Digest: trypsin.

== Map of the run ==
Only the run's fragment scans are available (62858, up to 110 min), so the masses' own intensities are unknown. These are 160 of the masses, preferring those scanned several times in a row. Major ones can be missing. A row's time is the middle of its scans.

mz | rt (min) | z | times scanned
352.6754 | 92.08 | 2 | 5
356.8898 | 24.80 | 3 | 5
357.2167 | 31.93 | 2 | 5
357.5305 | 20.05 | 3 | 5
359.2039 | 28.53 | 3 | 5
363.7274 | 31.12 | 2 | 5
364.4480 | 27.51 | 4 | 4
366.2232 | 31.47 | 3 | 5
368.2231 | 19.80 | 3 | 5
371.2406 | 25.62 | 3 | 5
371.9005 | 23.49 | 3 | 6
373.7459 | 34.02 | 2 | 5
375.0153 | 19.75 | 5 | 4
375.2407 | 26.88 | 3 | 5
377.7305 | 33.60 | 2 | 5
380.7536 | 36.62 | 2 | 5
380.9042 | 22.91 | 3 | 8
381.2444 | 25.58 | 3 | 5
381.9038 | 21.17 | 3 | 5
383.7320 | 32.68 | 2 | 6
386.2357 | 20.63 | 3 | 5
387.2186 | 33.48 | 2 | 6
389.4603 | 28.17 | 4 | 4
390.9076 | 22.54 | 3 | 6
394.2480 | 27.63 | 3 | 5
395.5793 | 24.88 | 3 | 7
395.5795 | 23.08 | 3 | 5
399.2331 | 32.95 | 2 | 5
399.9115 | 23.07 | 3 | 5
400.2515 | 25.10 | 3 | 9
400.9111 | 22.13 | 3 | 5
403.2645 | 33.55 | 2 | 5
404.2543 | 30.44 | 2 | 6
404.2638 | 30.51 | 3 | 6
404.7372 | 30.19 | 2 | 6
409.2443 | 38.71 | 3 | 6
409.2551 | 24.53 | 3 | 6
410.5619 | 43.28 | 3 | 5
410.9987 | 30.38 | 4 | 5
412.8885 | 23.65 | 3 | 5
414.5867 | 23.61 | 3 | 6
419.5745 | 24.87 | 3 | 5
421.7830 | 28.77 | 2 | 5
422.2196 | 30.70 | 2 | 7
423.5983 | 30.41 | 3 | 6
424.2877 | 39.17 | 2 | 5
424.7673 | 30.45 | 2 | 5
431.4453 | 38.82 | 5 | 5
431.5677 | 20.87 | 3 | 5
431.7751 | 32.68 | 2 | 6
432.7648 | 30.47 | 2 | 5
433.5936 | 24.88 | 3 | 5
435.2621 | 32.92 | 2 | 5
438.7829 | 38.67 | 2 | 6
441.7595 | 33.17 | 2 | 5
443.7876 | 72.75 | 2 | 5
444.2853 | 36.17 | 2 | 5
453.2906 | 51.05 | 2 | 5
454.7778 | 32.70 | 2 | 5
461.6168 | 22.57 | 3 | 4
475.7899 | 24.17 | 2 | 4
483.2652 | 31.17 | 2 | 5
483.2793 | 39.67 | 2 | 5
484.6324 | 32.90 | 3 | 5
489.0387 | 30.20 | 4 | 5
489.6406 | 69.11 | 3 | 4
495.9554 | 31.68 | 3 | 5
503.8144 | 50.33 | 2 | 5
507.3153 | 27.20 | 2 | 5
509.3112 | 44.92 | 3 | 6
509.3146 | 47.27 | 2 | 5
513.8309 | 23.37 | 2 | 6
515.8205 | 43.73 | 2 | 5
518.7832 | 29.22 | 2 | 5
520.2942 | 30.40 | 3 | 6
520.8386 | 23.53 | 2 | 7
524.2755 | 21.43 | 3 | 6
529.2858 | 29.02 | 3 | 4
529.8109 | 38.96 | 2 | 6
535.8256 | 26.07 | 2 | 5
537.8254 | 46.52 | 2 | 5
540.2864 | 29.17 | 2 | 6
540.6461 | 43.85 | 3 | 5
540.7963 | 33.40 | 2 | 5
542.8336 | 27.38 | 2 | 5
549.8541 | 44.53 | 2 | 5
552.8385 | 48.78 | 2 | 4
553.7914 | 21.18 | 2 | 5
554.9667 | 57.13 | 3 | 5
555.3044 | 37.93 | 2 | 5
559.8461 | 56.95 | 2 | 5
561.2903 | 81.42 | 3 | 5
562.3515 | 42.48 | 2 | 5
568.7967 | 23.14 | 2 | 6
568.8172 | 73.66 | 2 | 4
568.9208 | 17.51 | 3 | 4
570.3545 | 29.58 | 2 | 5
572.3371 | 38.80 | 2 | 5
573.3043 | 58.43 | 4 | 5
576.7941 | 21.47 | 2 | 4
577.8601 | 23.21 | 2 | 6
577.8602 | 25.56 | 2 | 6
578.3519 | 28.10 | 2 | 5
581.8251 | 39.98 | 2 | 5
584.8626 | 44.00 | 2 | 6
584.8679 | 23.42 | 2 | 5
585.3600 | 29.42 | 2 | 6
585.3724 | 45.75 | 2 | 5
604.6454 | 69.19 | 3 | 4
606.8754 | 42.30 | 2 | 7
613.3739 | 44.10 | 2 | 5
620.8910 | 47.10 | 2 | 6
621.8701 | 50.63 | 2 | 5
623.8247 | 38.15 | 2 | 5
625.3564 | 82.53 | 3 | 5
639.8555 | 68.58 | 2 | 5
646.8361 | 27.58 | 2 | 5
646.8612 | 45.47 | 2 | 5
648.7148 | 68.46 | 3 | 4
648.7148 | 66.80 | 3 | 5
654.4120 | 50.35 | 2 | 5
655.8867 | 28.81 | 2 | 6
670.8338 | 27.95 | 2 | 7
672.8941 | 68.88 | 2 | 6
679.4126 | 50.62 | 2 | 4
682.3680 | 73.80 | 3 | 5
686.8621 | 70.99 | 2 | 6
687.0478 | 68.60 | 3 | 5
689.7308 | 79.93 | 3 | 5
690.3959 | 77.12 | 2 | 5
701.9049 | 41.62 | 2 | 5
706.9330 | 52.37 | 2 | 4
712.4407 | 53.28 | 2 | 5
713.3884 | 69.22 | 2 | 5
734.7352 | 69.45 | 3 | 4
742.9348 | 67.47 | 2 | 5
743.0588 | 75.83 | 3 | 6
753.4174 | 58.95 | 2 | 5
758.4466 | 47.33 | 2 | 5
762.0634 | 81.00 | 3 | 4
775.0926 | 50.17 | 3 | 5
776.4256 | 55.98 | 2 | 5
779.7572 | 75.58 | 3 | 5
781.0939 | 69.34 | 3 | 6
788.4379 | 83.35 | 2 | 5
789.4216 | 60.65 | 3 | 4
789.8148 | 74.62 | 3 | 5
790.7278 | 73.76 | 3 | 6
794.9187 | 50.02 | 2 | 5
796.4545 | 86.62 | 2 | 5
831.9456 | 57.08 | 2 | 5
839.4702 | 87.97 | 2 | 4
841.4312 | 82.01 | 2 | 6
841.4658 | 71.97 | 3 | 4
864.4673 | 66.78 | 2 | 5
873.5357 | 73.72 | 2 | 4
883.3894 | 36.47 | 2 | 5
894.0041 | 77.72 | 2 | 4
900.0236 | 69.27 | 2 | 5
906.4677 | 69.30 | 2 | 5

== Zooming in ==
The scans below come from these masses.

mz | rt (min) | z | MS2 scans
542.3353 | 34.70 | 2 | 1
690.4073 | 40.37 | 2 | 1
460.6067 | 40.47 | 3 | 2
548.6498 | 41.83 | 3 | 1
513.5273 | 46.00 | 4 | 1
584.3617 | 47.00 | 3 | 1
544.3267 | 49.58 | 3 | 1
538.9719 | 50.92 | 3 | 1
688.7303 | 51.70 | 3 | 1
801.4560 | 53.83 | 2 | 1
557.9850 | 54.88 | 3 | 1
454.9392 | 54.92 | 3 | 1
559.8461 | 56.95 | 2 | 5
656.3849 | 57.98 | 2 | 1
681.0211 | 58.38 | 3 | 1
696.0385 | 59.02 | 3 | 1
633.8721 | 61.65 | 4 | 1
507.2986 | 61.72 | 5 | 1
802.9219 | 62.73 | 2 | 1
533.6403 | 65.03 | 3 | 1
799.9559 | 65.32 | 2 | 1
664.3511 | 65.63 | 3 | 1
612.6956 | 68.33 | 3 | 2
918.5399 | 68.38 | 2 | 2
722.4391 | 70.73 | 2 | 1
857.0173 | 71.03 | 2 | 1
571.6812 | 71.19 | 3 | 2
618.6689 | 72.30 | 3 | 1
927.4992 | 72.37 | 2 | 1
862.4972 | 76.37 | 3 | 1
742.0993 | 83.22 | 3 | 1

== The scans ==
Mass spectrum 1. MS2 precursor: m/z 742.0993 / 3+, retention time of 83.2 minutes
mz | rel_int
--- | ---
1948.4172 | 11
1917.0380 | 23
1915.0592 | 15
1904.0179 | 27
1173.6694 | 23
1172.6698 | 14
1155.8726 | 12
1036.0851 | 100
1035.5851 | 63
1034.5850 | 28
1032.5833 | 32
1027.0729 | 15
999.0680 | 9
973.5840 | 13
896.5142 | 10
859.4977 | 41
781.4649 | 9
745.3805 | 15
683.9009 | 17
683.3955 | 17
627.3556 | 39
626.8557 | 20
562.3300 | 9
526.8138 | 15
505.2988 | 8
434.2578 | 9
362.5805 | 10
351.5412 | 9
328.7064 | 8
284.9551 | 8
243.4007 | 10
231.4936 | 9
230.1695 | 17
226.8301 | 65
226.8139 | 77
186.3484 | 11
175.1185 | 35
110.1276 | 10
Assigned peaks: y1 (175.1185), y7 (859.4977), y10 (1172.6698), b1 (434.2578), b2 (505.2988), b4++ (526.8138), b5++ (562.3300), b6++ (626.8557), b7++ (683.3955), b9++ (781.4649), b4-NH3 (1035.5851), b7++ isotope (683.9009)
Putative peptide: (+304.21)-EAK(+304.21)DAEIPVFLLDR
Reliability: 99%

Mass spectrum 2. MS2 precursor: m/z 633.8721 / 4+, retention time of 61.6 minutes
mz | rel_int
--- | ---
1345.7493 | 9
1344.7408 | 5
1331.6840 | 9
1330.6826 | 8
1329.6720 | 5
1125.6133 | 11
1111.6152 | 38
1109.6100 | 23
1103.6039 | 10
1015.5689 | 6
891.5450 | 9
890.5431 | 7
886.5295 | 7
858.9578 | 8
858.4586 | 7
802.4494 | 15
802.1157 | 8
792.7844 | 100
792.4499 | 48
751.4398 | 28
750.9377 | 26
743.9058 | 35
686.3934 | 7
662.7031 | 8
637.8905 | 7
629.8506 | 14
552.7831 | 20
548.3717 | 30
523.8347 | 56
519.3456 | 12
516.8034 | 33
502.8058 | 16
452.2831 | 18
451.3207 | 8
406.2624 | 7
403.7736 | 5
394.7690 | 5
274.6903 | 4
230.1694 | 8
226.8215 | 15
Assigned peaks: y1 (451.3207), y2 (548.3717), y2++ (274.6903), y6++ (523.8347), y8++ (637.8905), y10++ (750.9377), b1 (406.2624), b2 (519.3456), b4++ (394.7690), b5++ (452.2831), b6++ (516.8034), b8++ (629.8506), b9++ (686.3934), b10++ (743.9058), b12++ (858.4586), b5-NH3 (886.5295), b6-NH3 (1015.5689), y10++ isotope (751.4398), b12++ isotope (858.9578)
Putative peptide: (+304.21)-TIIRDEPELDTQLRPK(+304.21)
Reliability: 99%

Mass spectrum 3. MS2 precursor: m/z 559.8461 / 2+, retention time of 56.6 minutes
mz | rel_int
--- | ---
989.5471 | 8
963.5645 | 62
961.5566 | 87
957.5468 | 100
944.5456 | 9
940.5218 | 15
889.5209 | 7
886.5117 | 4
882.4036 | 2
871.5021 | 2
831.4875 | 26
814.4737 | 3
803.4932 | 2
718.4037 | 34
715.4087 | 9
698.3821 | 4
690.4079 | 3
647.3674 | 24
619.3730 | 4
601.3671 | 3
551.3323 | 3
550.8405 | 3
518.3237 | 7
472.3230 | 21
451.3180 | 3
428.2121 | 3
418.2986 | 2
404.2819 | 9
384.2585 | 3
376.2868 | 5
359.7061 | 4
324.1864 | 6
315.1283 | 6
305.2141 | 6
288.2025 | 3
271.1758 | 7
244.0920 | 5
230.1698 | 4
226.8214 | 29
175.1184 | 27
Assigned peaks: y1 (175.1184), y2 (288.2025), y4 (472.3230), y5 (601.3671), y6 (715.4087), b1 (404.2819), b2 (518.3237), b3 (647.3674), b4 (718.4037), b5 (831.4875), y2-NH3 (271.1758), y3-NH3 (384.2585), y6-NH3 (698.3821), a1 (376.2868), a3 (619.3730), a4 (690.4079), a5 (803.4932), precursor-H2O++ (550.8405), precursor-NH3++ (551.3323), internal NEA (315.1283), internal NEAL (428.2121), tag ion (305.2141)
Putative peptide: (+304.21)-VNEALLR
Reliability: 99%

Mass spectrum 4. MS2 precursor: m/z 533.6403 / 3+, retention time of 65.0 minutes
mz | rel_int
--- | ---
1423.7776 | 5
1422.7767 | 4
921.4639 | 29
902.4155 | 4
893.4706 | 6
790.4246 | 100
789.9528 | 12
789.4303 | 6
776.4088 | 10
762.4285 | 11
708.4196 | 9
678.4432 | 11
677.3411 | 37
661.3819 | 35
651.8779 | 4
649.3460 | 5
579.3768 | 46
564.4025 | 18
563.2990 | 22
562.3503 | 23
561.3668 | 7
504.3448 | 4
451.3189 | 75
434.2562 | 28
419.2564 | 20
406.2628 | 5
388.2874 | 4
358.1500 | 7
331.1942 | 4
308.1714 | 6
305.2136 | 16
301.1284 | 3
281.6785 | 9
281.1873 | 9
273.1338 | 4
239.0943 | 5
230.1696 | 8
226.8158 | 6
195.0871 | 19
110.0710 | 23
Assigned peaks: y1 (451.3189), y2 (579.3768), y3 (678.4432), b1 (419.2564), b3 (661.3819), b4 (790.4246), b5 (921.4639), y2-H2O (561.3668), y2-NH3 (562.3503), y2-NH3++ (281.6785), a2 (504.3448), a4 (762.4285), a5 (893.4706), tag ion (305.2136)
Putative peptide: (+304.21)-NLEEMVQK(+304.21)
Reliability: 99%

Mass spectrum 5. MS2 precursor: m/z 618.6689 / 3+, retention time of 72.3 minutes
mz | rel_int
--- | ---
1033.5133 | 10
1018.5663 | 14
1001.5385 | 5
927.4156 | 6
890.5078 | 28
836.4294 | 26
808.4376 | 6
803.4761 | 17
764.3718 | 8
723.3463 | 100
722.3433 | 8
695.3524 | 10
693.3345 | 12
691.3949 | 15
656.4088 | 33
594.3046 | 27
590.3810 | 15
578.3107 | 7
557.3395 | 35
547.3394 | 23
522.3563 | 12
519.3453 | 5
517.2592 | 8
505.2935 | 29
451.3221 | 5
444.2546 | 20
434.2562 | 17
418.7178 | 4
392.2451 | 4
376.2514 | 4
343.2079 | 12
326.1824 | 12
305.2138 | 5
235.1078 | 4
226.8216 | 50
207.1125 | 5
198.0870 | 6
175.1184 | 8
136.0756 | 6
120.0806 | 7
Assigned peaks: y1 (175.1184), y3 (343.2079), y4 (444.2546), y5 (557.3395), y6 (656.4088), y7 (803.4761), y8 (890.5078), y9 (1018.5663), b1 (392.2451), b3 (594.3046), b4 (723.3463), b5 (836.4294), y3-NH3 (326.1824), y9-NH3 (1001.5385), b7-H2O (1033.5133), a4 (695.3524), a5 (808.4376), internal SF-CO (207.1125), internal SF (235.1078), imm F (120.0806), tag ion (305.2138)
Putative peptide: (+304.21)-SSDEIQSFVLTPAR
Reliability: 99%

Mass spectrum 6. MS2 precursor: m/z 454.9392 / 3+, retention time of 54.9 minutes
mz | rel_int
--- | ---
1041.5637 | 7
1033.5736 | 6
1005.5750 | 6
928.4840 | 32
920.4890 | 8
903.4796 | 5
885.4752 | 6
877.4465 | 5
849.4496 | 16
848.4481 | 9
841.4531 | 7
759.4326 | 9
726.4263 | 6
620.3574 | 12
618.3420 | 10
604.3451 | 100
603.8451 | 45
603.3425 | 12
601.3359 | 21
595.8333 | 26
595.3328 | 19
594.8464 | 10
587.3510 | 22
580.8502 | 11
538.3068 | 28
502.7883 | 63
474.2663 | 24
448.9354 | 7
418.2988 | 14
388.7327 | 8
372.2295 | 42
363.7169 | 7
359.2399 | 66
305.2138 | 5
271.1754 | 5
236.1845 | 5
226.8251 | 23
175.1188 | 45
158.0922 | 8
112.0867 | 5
Assigned peaks: y1 (175.1188), y3 (359.2399), y4 (474.2663), y5 (587.3510), y6++ (372.2295), b1 (418.2988), b3 (620.3574), b4++ (388.7327), b6++ (502.7883), b7++ (538.3068), b8++ (594.8464), y1-NH3 (158.0922), y2-NH3 (271.1754), y6-NH3 (726.4263), y6-NH3++ (363.7169), y7-NH3 (841.4531), y8-NH3 (928.4840), b4-NH3 (759.4326), precursor-H2O+++ (448.9354), imm R-NH3 (112.0867), tag ion (305.2138)
Putative peptide: (+304.21)-LSDRLDAIR
Reliability: 99%

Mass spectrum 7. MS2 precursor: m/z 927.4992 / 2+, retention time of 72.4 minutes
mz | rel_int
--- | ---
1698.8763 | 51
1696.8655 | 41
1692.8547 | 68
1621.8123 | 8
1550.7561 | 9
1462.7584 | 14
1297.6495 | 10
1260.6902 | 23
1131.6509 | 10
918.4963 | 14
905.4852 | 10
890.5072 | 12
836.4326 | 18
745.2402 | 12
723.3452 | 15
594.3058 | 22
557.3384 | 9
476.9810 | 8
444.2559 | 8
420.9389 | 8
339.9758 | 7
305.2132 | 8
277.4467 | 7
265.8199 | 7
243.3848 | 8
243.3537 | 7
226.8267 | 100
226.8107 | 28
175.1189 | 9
The same neutral mass as scan 5, at another charge and at about the same time. The peaks in common include scan 5's b3, b4, b5, y1, y4, y5 and y8.
Assigned peaks: y1 (175.1189), y4 (444.2559), y5 (557.3384), y8 (890.5072), y10 (1131.6509), y11 (1260.6902), y13 (1462.7584), b3 (594.3058), b4 (723.3452), b5 (836.4326), b9 (1297.6495), precursor-H2O++ (918.4963), tag ion (305.2132)
Putative peptide: (+304.21)-SSDEIQSFVLTPAR
Reliability: 99%

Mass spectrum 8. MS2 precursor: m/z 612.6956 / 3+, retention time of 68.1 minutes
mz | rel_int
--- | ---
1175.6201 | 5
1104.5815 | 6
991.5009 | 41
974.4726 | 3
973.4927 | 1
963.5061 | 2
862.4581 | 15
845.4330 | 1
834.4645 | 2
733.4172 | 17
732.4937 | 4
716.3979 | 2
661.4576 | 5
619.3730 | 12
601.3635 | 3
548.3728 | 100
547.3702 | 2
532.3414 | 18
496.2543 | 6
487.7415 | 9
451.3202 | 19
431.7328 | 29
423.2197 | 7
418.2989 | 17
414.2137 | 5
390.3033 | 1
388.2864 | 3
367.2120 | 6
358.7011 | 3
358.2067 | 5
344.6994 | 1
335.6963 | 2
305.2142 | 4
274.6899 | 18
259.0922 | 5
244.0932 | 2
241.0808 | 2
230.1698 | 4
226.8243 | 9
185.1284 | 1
Assigned peaks: y1 (451.3202), y2 (548.3728), y2++ (274.6899), y3 (661.4576), y4 (732.4937), b1 (418.2989), b2 (532.3414), b3 (619.3730), b4 (733.4172), b5 (862.4581), b6 (991.5009), b7 (1104.5815), b8 (1175.6201), b3-H2O (601.3635), b5-NH3 (845.4330), b6-H2O (973.4927), b6-NH3 (974.4726), a1 (390.3033), a5 (834.4645), a6 (963.5061), internal LA (185.1284), internal EE-H2O (241.0808), internal NE (244.0932), internal EE (259.0922), tag ion (305.2142)
Putative peptide: (+304.21)-INSNEELALPK(+304.21)
Reliability: 99%

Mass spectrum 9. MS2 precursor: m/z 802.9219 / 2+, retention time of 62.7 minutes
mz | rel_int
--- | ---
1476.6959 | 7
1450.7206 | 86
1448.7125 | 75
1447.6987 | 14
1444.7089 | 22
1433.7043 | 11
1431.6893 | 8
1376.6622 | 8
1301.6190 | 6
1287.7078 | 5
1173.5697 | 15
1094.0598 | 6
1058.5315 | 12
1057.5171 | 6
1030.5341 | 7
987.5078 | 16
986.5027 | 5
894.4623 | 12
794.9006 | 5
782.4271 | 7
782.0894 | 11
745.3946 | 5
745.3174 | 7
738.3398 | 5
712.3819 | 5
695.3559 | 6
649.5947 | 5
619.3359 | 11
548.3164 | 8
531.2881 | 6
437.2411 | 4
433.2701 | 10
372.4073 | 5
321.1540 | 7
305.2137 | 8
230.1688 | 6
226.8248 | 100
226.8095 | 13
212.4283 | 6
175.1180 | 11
Assigned peaks: y1 (175.1180), y4 (548.3164), y7 (986.5027), b1 (433.2701), b3 (619.3359), b5 (894.4623), b6 (1057.5171), y2-NH3 (321.1540), y4-NH3 (531.2881), tag ion (305.2137)
Putative peptide: (+304.21)-QGEFQYPIYR
Reliability: 90%

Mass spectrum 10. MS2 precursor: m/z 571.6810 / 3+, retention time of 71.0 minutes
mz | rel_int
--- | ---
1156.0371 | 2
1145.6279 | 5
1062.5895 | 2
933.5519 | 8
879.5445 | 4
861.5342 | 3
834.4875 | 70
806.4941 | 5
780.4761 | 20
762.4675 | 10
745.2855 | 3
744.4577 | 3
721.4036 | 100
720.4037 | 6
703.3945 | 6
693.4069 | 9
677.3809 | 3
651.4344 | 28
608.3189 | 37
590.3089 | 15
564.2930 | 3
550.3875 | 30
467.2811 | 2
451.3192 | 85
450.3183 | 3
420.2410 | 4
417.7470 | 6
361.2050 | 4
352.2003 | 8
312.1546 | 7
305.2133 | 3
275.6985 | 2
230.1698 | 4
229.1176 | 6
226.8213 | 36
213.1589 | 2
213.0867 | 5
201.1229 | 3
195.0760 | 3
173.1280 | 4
Assigned peaks: y1 (451.3192), y2 (550.3875), y2++ (275.6985), y3 (651.4344), y4 (780.4761), y5 (879.5445), b1 (420.2410), b3 (608.3189), b4 (721.4036), b5 (834.4875), b6 (933.5519), b7 (1062.5895), y4-H2O (762.4675), y5-H2O (861.5342), b3-H2O (590.3089), b4-H2O (703.3945), b8-H2O (1145.6279), a4 (693.4069), a5 (806.4941), internal TV-CO (173.1280), internal TV (201.1229), internal LV (213.1589), internal VE (229.1176), tag ion (305.2133)
Putative peptide: (+304.21)-DSTLLVETVK(+304.21)
Reliability: 99%

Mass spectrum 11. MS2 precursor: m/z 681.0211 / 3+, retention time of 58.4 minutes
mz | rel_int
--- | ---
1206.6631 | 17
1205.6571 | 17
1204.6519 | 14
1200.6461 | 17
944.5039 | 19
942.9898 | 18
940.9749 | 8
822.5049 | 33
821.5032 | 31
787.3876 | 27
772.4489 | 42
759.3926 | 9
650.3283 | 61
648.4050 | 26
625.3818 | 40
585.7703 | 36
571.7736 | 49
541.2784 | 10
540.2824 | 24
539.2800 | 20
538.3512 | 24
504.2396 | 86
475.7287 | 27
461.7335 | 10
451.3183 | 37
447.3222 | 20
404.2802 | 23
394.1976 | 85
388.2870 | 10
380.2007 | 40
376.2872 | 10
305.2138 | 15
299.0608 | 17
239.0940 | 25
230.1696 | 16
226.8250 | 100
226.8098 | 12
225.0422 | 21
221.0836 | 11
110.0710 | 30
Assigned peaks: y1 (451.3183), y2 (538.3512), y3 (625.3818), y4 (772.4489), b3 (650.3283), b4 (787.3876), b4++ (394.1976), b5++ (475.7287), b6++ (504.2396), b7++ (585.7703), a4 (759.3926), imm H (110.0710), tag ion (305.2138)
Putative peptide: (+304.21)-TEDHYGYVFSSK(+304.21)
Reliability: 99%

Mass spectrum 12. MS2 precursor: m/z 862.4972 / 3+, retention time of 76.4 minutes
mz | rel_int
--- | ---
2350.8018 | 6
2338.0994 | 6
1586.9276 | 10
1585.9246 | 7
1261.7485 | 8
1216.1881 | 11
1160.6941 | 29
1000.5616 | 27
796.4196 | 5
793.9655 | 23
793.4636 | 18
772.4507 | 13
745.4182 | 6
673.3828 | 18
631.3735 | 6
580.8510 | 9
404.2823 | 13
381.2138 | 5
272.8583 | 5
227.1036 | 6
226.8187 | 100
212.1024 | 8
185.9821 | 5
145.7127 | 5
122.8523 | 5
Assigned peaks: y7 (1160.6941), y7++ (580.8510), y8 (1261.7485), y8++ (631.3735), y11 (1585.9246), y11++ (793.4636), b1 (404.2823), b4 (673.3828), b5 (772.4507), b7 (1000.5616), internal PN (212.1024), internal PE (227.1036), y11++ isotope (793.9655), y11 isotope (1586.9276)
Putative peptide: (+304.21)-VGPDVLDPNLTPEVVK(+304.21)ER
Reliability: 90%

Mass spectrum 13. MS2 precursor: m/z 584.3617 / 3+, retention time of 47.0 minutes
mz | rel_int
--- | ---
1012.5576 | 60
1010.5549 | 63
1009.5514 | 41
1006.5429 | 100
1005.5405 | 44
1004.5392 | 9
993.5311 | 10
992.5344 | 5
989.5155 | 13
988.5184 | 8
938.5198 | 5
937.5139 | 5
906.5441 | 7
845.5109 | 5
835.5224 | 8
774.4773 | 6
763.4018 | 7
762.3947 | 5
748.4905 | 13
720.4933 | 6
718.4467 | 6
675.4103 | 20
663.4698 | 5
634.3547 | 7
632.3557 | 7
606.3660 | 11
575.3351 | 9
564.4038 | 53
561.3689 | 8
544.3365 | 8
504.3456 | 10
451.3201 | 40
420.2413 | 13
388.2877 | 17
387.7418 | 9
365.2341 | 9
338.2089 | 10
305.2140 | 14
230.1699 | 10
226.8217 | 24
Assigned peaks: y1 (451.3201), y2 (564.4038), y3 (663.4698), y4 (720.4933), y5 (835.5224), b2 (504.3456), b3 (561.3689), b4 (675.4103), b4++ (338.2089), b5 (774.4773), b5++ (387.7418), b6 (845.5109), b3-NH3 (544.3365), tag ion (305.2140)
Putative peptide: K(+304.21)AGNVAADGVIK(+304.21)
Reliability: 90%
Could also be: (+304.21)-KAGNVAADGVIK(+304.21) [10%]
Positional isomers that this scan does not fully resolve.

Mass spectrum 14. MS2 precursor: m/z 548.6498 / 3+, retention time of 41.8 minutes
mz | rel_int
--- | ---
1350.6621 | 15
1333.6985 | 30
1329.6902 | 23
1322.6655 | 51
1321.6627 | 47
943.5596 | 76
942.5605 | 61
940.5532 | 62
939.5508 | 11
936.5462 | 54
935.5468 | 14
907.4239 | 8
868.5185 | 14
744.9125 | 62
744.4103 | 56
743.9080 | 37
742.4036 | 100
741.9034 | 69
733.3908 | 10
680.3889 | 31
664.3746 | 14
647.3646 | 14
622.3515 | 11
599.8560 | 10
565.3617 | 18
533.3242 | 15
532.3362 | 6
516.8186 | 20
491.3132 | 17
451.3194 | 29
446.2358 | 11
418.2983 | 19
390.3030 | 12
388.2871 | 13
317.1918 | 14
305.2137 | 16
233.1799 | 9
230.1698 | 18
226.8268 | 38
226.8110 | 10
Assigned peaks: y3 (317.1918), y4 (446.2358), y8 (907.4239), b5++ (599.8560), b6++ (664.3746), tag ion (305.2137)
Putative peptide: (+304.21)-K(+304.21)QGFEEAAR
Reliability: 90%

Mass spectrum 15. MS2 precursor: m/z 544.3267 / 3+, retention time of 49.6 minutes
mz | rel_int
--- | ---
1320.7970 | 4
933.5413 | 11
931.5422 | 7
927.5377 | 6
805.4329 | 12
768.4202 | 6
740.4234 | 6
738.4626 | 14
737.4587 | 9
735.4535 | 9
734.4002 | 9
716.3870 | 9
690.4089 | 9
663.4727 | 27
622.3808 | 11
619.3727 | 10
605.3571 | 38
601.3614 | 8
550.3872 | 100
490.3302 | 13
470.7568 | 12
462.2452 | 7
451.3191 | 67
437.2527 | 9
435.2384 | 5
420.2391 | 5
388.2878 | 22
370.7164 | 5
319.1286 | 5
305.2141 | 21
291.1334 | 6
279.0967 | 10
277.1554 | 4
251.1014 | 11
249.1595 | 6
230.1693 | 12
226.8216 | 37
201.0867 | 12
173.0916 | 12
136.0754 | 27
Assigned peaks: y1 (451.3191), y2 (550.3872), y3 (663.4727), b2 (201.0867), b4 (690.4089), b5 (805.4329), a2 (173.0916), internal YI-CO (249.1595), internal DY-CO (251.1014), internal YI (277.1554), internal DY (279.0967), internal GK(+304.21) (490.3302), internal EGK(+304.21)-H2O (601.3614), internal GK(+304.21)D (605.3571), internal EGK(+304.21) (619.3727), internal EGK(+304.21)D (734.4002), internal GK(+304.21)DY (768.4202), imm Y (136.0754), tag ion (305.2141)
Putative peptide: AEGK(+304.21)DYIVK(+304.21)
Reliability: 99%

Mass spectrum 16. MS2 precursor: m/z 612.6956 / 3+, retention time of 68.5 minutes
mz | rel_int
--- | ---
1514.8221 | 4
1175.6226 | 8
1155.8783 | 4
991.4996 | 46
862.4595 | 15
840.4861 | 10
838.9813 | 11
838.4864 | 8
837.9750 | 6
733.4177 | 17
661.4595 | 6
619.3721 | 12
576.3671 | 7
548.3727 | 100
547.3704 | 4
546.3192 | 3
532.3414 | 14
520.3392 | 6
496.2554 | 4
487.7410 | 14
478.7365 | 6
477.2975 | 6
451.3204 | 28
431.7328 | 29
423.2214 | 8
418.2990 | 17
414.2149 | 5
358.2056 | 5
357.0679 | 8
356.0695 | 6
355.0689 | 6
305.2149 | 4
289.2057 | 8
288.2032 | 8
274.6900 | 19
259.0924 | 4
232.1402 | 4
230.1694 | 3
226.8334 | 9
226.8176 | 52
The same precursor as scan 8 and at about the same time. Recurring here: that scan's b4, b5, b6, b8, y1, y2, y2++ and y3.
Assigned peaks: y1 (451.3204), y2 (548.3727), y2++ (274.6900), y3 (661.4595), b1 (418.2990), b2 (532.3414), b3 (619.3721), b4 (733.4177), b5 (862.4595), b6 (991.4996), b8 (1175.6226), internal EE (259.0924), tag ion (305.2149)
Putative peptide: (+304.21)-INSNEELALPK(+304.21)
Reliability: 99%

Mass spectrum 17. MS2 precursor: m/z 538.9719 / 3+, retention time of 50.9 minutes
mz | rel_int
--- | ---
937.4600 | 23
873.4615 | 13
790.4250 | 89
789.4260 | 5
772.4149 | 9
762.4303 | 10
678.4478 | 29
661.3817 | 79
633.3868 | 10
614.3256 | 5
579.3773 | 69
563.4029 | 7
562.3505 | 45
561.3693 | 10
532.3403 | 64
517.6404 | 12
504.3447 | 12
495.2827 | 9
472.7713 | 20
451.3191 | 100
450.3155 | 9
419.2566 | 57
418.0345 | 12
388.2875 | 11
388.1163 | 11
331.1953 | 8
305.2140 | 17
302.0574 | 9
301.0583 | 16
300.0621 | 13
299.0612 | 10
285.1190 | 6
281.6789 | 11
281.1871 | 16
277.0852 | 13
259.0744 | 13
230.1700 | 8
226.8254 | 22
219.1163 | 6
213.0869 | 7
Against scan 4, the neutral mass is about 15.99 Da heavier. Recurring here: scan 4's b1, b3, b4, y1, y2 and y3. Shifted by that mass: that scan's b5 to 937.4600.
Assigned peaks: y1 (451.3191), y2 (579.3773), y3 (678.4478), b1 (419.2566), b2 (532.3403), b3 (661.3817), b4 (790.4250), b5 (937.4600), y2-H2O (561.3693), y2-NH3 (562.3505), y2-NH3++ (281.6789), b4-H2O (772.4149), b5-CH4SO (873.4615), a2 (504.3447), a3 (633.3868), a4 (762.4303), precursor-CH4SO+++ (517.6404), internal EM(+15.99)-H2O (259.0744), internal EM(+15.99) (277.0852), tag ion (305.2140)
Putative peptide: (+304.21)-NLEEM(+15.99)VQK(+304.21)
Reliability: 99%

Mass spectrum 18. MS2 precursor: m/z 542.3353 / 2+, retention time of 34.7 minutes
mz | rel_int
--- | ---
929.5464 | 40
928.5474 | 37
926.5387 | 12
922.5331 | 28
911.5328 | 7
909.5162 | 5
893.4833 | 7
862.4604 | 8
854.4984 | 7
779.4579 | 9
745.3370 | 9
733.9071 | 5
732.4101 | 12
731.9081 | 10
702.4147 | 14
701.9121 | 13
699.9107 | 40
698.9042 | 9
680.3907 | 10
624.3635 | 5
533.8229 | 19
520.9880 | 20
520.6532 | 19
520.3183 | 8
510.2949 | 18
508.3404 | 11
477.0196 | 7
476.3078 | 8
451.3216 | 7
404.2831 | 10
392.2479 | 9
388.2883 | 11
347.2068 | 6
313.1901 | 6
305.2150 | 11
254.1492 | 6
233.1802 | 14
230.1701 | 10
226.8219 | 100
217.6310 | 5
Assigned peaks: none
Putative peptide: none found

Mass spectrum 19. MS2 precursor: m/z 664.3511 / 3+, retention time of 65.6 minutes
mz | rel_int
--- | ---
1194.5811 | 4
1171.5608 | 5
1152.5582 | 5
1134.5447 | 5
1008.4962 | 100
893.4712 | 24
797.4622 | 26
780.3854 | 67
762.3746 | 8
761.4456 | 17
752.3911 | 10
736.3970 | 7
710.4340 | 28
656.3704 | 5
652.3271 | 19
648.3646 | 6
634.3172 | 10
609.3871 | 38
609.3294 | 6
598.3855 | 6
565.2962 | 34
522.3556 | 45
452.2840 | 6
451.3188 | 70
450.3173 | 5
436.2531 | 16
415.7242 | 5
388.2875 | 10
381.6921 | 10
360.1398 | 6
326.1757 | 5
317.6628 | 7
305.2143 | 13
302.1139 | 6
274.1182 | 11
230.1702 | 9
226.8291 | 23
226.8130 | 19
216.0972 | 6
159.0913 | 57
Assigned peaks: y1 (451.3188), y2 (522.3556), y3 (609.3871), y4 (710.4340), y5 (797.4622), b1 (436.2531), b2 (565.2962), b3 (652.3271), b4 (780.3854), b5 (893.4712), b6 (1008.4962), b7 (1194.5811), b3-H2O (634.3172), b4-H2O (762.3746), a4 (752.3911), internal SQ (216.0972), internal WS (274.1182), internal DW (302.1139), imm W (159.0913), tag ion (305.2143)
Putative peptide: (+304.21)-MESQIDWSTSAK(+304.21)
Reliability: 99%

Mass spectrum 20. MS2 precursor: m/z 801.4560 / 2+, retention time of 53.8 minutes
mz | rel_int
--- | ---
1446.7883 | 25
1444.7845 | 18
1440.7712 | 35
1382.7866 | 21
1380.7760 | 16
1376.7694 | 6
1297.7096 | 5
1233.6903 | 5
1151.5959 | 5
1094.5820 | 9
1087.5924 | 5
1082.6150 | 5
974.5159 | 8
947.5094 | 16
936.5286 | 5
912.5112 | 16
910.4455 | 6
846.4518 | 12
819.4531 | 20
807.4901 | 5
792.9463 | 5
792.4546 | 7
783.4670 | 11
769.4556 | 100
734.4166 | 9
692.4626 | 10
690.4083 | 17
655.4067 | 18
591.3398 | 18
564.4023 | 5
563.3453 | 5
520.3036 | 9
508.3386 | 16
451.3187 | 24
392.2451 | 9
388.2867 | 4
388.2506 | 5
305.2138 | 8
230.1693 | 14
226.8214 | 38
Assigned peaks: y1 (451.3187), y2 (508.3386), y3 (655.4067), y4 (783.4670), y5 (912.5112), y7 (1082.6150), b1 (392.2451), b2 (520.3036), b3 (591.3398), b4 (690.4083), b5 (819.4531), b6 (947.5094), b7 (1094.5820), b8 (1151.5959), a3 (563.3453), precursor-H2O++ (792.4546), precursor-NH3++ (792.9463), tag ion (305.2138)
Putative peptide: (+304.21)-SQAVEQFGK(+304.21)
Reliability: 90%

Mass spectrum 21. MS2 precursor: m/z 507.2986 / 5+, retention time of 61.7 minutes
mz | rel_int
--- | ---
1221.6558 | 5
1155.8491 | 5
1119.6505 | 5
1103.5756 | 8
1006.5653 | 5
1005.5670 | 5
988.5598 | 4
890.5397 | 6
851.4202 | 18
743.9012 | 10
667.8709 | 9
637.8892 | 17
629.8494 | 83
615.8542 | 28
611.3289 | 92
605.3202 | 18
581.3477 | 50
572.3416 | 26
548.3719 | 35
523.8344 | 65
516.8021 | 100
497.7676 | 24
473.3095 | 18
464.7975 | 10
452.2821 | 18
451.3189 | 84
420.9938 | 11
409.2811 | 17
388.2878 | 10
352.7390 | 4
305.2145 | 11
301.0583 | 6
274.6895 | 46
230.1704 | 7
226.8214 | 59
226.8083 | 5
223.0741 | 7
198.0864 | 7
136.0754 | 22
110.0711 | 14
The same neutral mass as scan 2, at another charge and at about the same time. Shared peaks include that scan's b6++, b8++, b10++, y1, y2, y2++, y6++ and y8++.
Assigned peaks: y1 (451.3189), y2 (548.3719), y2++ (274.6895), y3++ (352.7390), y4++ (409.2811), y5++ (473.3095), y6++ (523.8344), y7++ (581.3477), y8++ (637.8892), b5++ (452.2821), b6++ (516.8021), b8++ (629.8494), b10++ (743.9012), y5-NH3++ (464.7975), y7-H2O++ (572.3416), tag ion (305.2145)
Putative peptide: (+304.21)-TIIRDEPELDTQLRPK(+304.21)
Reliability: 99%

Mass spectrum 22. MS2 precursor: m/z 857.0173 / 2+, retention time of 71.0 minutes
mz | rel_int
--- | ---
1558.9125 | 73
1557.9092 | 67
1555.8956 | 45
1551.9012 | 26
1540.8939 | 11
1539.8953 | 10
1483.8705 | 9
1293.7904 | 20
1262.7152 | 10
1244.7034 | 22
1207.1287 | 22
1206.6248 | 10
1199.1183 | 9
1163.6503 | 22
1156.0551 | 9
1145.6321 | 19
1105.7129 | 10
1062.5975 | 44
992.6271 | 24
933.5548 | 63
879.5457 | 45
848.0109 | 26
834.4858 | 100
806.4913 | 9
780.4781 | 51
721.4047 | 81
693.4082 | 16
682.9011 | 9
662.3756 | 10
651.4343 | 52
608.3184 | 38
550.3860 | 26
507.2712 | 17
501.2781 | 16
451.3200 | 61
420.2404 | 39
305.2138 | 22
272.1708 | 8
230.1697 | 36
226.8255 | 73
Same neutral mass as scan 10, in a different charge state and at about the same time. Shared peaks include that scan's b5, b6, b7, y1, y2, y3, y4 and y5.
Assigned peaks: y1 (451.3200), y2 (550.3860), y3 (651.4343), y4 (780.4781), y5 (879.5457), y6 (992.6271), y7 (1105.7129), y9 (1293.7904), b1 (420.2404), b2 (507.2712), b3 (608.3184), b4 (721.4047), b5 (834.4858), b6 (933.5548), b7 (1062.5975), b8 (1163.6503), b9 (1262.7152), b8-H2O (1145.6321), b9-H2O (1244.7034), a4 (693.4082), a5 (806.4913), precursor-H2O++ (848.0109), tag ion (305.2138)
Putative peptide: (+304.21)-DSTLLVETVK(+304.21)
Reliability: 99%

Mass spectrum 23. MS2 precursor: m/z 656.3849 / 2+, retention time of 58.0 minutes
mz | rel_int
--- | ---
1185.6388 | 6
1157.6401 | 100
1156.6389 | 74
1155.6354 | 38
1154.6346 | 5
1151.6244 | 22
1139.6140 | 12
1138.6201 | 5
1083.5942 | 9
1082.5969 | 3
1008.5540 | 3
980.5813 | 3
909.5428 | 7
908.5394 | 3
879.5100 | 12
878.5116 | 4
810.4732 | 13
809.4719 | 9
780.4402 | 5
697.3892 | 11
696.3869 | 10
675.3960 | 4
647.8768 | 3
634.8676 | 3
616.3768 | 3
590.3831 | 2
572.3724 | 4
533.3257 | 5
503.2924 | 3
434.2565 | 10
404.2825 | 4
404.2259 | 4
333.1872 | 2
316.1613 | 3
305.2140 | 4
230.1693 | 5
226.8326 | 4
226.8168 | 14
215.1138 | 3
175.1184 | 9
Assigned peaks: y1 (175.1184), y3 (333.1872), y4 (404.2259), y5 (503.2924), y6 (616.3768), y8 (878.5116), b1 (434.2565), b2 (533.3257), b3 (696.3869), b4 (809.4719), b5 (908.5394), y2-NH3 (215.1138), y3-NH3 (316.1613), tag ion (305.2140)
Putative peptide: (+304.21)-EVYIVATGR
Reliability: 99%

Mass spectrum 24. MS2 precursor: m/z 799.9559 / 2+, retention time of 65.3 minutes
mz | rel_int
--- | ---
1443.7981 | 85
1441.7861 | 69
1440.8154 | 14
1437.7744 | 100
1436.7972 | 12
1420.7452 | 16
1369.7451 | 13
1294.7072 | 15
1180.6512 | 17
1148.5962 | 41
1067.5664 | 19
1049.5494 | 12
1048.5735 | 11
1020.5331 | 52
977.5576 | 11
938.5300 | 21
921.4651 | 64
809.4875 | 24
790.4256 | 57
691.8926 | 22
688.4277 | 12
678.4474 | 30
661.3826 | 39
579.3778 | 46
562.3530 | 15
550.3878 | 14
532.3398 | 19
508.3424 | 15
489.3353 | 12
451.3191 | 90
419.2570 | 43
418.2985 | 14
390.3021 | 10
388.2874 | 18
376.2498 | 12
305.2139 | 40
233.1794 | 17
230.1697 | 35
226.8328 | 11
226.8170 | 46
Same neutral mass as scan 4, at another charge and at about the same time. The peaks in common include scan 4's b1, b3, b4, b5, y1, y2 and y3.
Assigned peaks: y1 (451.3191), y2 (579.3778), y3 (678.4474), y4 (809.4875), y5 (938.5300), y6 (1067.5664), y7 (1180.6512), b1 (419.2570), b2 (532.3398), b3 (661.3826), b4 (790.4256), b5 (921.4651), b6 (1020.5331), b7 (1148.5962), y2-NH3 (562.3530), tag ion (305.2139)
Putative peptide: (+304.21)-NLEEMVQK(+304.21)
Reliability: 99%

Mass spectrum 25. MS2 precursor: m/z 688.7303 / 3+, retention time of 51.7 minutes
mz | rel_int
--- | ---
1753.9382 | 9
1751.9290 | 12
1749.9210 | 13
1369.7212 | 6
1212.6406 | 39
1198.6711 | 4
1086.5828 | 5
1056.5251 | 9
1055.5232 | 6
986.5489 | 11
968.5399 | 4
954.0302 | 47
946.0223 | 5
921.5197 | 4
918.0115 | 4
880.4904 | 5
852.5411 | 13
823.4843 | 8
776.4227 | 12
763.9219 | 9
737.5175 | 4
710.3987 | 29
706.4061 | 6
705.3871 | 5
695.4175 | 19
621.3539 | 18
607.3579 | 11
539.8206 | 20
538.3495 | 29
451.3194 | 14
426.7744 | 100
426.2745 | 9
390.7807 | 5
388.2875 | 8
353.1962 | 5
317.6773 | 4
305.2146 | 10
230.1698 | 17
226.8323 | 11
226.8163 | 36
Assigned peaks: y1 (451.3194), y2 (538.3495), y4 (710.3987), y5 (823.4843), y6 (986.5489), y8 (1212.6406), b1 (737.5175), b2 (852.5411), b2++ (426.7744), b4++ (539.8206), b5++ (621.3539), b7++ (706.4061), b8++ (763.9219), y6-H2O (968.5399), tag ion (305.2146)
Putative peptide: (+304.21)-K(+304.21)DPEYLGDSK(+304.21)
Reliability: 99%

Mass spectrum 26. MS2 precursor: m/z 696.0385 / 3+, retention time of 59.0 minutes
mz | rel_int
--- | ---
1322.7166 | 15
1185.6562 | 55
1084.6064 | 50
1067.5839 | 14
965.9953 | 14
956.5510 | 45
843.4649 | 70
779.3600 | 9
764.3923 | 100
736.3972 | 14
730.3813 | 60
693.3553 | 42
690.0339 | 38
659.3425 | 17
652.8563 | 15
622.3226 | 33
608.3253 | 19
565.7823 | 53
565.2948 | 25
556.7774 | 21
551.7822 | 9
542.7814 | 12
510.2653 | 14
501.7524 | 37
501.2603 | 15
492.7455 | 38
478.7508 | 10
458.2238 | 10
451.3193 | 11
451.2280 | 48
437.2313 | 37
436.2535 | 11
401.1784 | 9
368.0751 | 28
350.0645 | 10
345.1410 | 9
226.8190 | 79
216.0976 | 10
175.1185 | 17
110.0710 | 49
Assigned peaks: y1 (175.1185), y5 (659.3425), y6 (730.3813), y7 (843.4649), y8 (956.5510), y9 (1084.6064), y10 (1185.6562), y11 (1322.7166), b1 (436.2535), b2 (565.2948), b3 (693.3553), b4 (764.3923), b5++ (451.2280), b6++ (501.7524), b7++ (565.7823), b8++ (622.3226), y3-NH3 (401.1784), y9-NH3 (1067.5839), y11-H2O++ (652.8563), b6-H2O++ (492.7455), b7-H2O++ (556.7774), a4 (736.3972), precursor-H2O+++ (690.0339), imm H (110.0710)
Putative peptide: (+304.21)-MEQAHTQLIAQLNER
Reliability: 99%

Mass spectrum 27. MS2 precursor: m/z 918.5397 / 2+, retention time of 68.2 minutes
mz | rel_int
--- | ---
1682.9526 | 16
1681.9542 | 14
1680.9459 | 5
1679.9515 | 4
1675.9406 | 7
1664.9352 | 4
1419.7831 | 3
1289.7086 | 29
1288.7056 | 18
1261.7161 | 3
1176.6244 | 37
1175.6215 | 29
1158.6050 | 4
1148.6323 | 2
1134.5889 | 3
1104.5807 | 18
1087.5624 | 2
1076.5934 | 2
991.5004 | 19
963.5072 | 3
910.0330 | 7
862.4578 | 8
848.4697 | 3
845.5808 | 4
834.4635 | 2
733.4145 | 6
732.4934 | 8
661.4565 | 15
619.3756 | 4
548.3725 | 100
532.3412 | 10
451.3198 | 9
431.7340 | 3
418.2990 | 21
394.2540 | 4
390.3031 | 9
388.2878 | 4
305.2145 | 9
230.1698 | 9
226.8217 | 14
Same neutral mass as scan 8, at another charge and at about the same time. Recurring here: scan 8's b5, b6, b7, b8, y1, y2, y3 and y4.
Assigned peaks: y1 (451.3198), y2 (548.3725), y3 (661.4565), y4 (732.4934), y5 (845.5808), b1 (418.2990), b2 (532.3412), b3 (619.3756), b4 (733.4145), b5 (862.4578), b6 (991.5004), b7 (1104.5807), b8 (1175.6215), b9 (1288.7056), b7-NH3 (1087.5624), b8-NH3 (1158.6050), a1 (390.3031), a5 (834.4635), a6 (963.5072), a7 (1076.5934), precursor-NH3++ (910.0330), tag ion (305.2145), b8 isotope (1176.6244)
Putative peptide: (+304.21)-INSNEELALPK(+304.21)
Reliability: 99%

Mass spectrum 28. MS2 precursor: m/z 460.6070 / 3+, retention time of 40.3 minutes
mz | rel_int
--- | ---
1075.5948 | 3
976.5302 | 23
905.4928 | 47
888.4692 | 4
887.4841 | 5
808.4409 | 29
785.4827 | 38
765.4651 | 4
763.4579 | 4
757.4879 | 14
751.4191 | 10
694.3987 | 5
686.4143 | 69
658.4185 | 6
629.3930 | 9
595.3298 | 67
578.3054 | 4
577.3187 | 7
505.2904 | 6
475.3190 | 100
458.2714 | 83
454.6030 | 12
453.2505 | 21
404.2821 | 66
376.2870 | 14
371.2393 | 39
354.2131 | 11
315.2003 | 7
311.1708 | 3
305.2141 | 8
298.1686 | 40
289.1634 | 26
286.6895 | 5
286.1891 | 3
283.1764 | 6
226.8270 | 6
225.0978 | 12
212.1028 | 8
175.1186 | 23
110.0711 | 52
Assigned peaks: y1 (175.1186), y3 (371.2393), y4 (458.2714), y5 (595.3298), y5++ (298.1686), y6 (694.3987), y7 (751.4191), y8 (808.4409), y9 (905.4928), y9++ (453.2505), y10 (976.5302), b1 (404.2821), b2 (475.3190), b4 (629.3930), b5 (686.4143), b6 (785.4827), b8++ (505.2904), y3-NH3 (354.2131), y5-H2O (577.3187), y5-NH3 (578.3054), y5-H2O++ (289.1634), y9-H2O (887.4841), y9-NH3 (888.4692), a1 (376.2870), a5 (658.4185), a6 (757.4879), precursor-H2O+++ (454.6030), internal PGG (212.1028), internal HS (225.0978), internal PGGV (311.1708), imm H (110.0711), tag ion (305.2141)
Putative peptide: (+304.21)-VAPGGVHSPVR
Reliability: 99%

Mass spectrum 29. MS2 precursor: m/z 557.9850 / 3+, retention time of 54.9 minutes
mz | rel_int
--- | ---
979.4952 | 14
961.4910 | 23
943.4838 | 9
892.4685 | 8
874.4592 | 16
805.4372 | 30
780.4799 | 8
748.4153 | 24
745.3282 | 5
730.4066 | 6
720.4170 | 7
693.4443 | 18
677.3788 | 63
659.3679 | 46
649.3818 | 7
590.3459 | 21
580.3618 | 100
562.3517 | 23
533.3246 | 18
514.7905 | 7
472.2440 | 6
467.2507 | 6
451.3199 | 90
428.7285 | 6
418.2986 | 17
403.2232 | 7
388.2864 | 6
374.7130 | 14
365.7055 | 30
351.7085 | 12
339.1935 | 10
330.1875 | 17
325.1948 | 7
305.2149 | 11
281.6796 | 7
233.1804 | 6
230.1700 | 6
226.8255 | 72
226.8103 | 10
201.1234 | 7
Assigned peaks: y1 (451.3199), y2 (580.3618), y3 (693.4443), y4 (780.4799), b1 (418.2986), b2 (533.3246), b3 (590.3459), b4 (677.3788), b5 (748.4153), b6 (805.4372), b7 (892.4685), b8 (979.4952), y2-H2O++ (281.6796), b4-H2O (659.3679), b5-H2O (730.4066), b7-H2O (874.4592), b8-H2O (961.4910), a3 (562.3517), a4 (649.3818), a5 (720.4170), internal SL (201.1234), tag ion (305.2149)
Putative peptide: (+304.21)-LDGSAGSSLEK(+304.21)
Reliability: 99%

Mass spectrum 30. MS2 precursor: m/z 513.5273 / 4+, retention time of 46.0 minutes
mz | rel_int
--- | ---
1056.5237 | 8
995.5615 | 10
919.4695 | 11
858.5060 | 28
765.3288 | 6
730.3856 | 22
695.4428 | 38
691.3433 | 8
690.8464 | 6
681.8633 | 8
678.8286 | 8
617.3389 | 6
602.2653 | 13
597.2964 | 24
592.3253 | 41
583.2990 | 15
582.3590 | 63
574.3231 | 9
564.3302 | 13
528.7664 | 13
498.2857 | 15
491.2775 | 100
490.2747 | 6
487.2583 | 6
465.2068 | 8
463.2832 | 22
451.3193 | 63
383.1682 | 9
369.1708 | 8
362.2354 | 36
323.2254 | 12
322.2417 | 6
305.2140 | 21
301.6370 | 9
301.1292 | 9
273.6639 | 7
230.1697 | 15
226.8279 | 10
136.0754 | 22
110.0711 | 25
Assigned peaks: y1 (451.3193), y2 (582.3590), y3 (695.4428), y4 (858.5060), y5 (995.5615), y5++ (498.2857), y7++ (617.3389), y8++ (681.8633), y9++ (730.3856), y9+++ (487.2583), b1 (362.2354), b2 (491.2775), b3 (592.3253), b6 (919.4695), b7 (1056.5237), b7++ (528.7664), b8++ (597.2964), b9++ (678.8286), a2 (463.2832), a3 (564.3302), internal HY (301.1292), internal PETH (465.2068), internal PETHH (602.2653), internal PETHHY (765.3288), imm H (110.0711), imm Y (136.0754), tag ion (305.2140)
Putative peptide: (+304.21)-GETPETHHYLMK(+304.21)
Reliability: 99%

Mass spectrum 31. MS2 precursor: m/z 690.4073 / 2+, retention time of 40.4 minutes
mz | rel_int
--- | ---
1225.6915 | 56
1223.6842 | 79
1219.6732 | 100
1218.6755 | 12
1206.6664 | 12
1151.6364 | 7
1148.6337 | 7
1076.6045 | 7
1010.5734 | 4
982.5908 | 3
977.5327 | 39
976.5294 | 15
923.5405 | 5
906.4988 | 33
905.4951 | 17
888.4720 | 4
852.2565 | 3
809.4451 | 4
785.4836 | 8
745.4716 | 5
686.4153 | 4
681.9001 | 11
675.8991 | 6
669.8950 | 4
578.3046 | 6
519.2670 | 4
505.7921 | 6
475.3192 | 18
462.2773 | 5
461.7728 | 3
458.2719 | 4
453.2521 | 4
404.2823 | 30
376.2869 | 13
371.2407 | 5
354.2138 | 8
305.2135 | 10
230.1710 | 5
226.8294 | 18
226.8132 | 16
Same neutral mass as scan 28, at another charge and at about the same time. Shared peaks include that scan's b2, b5, b6, y3, y4, y9, y9++ and y10.
Assigned peaks: y3 (371.2407), y4 (458.2719), y9 (905.4951), y9++ (453.2521), y10 (976.5294), b1 (404.2823), b2 (475.3192), b5 (686.4153), b6 (785.4836), b7++ (461.7728), y3-NH3 (354.2138), y5-NH3 (578.3046), y9-NH3 (888.4720), a1 (376.2869), precursor-NH3++ (681.9001), tag ion (305.2135)
Putative peptide: (+304.21)-VAPGGVHSPVR
Reliability: 99%

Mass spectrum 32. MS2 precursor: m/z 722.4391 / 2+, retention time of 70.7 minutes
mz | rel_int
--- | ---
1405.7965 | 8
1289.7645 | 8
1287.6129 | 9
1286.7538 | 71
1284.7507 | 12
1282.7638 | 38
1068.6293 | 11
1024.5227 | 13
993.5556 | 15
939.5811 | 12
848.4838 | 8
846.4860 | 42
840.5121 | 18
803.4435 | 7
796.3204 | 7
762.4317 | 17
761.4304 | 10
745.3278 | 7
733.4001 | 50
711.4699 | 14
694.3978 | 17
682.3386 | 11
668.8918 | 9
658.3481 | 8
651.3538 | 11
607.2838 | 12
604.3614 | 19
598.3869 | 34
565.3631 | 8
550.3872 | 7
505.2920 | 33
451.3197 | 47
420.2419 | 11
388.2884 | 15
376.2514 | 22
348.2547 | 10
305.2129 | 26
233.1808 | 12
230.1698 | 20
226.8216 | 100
Assigned peaks: y1 (451.3197), y2 (598.3869), y3 (711.4699), y4 (840.5121), y5 (939.5811), y6 (1068.6293), b1 (376.2514), b2 (505.2920), b3 (604.3614), b4 (733.4001), b5 (846.4860), b6 (993.5556), a1 (348.2547), tag ion (305.2129)
Putative peptide: (+304.21)-AEVEIFK(+304.21)
Reliability: 99%

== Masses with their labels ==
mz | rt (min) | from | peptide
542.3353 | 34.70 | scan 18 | not assigned
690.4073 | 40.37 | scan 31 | (+304.21)-VAPGGVHSPVR
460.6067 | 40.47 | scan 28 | (+304.21)-VAPGGVHSPVR
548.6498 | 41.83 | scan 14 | (+304.21)-K(+304.21)QGFEEAAR
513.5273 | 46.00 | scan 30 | (+304.21)-GETPETHHYLMK(+304.21)
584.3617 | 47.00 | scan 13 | K(+304.21)AGNVAADGVIK(+304.21) (site uncertain)
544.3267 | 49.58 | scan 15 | AEGK(+304.21)DYIVK(+304.21)
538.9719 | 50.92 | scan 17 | (+304.21)-NLEEM(+15.99)VQK(+304.21)
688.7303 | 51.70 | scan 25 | (+304.21)-K(+304.21)DPEYLGDSK(+304.21)
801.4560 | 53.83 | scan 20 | (+304.21)-SQAVEQFGK(+304.21)
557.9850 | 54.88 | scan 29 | (+304.21)-LDGSAGSSLEK(+304.21)
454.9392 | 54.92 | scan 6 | (+304.21)-LSDRLDAIR
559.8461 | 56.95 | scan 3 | (+304.21)-VNEALLR
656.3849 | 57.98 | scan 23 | (+304.21)-EVYIVATGR
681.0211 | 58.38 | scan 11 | (+304.21)-TEDHYGYVFSSK(+304.21)
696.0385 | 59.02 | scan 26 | (+304.21)-MEQAHTQLIAQLNER
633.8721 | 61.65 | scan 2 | (+304.21)-TIIRDEPELDTQLRPK(+304.21)
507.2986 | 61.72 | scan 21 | (+304.21)-TIIRDEPELDTQLRPK(+304.21)
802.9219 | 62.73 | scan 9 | (+304.21)-QGEFQYPIYR
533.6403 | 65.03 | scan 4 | (+304.21)-NLEEMVQK(+304.21)
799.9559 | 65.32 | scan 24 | (+304.21)-NLEEMVQK(+304.21)
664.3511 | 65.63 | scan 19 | (+304.21)-MESQIDWSTSAK(+304.21)
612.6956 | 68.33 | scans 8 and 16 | (+304.21)-INSNEELALPK(+304.21)
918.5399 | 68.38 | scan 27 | (+304.21)-INSNEELALPK(+304.21)
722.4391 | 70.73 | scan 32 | (+304.21)-AEVEIFK(+304.21)
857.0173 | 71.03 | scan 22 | (+304.21)-DSTLLVETVK(+304.21)
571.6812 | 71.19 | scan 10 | (+304.21)-DSTLLVETVK(+304.21)
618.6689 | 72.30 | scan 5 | (+304.21)-SSDEIQSFVLTPAR
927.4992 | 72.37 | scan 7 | (+304.21)-SSDEIQSFVLTPAR
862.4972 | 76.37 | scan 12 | (+304.21)-VGPDVLDPNLTPEVVK(+304.21)ER
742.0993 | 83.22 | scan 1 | (+304.21)-EAK(+304.21)DAEIPVFLLDR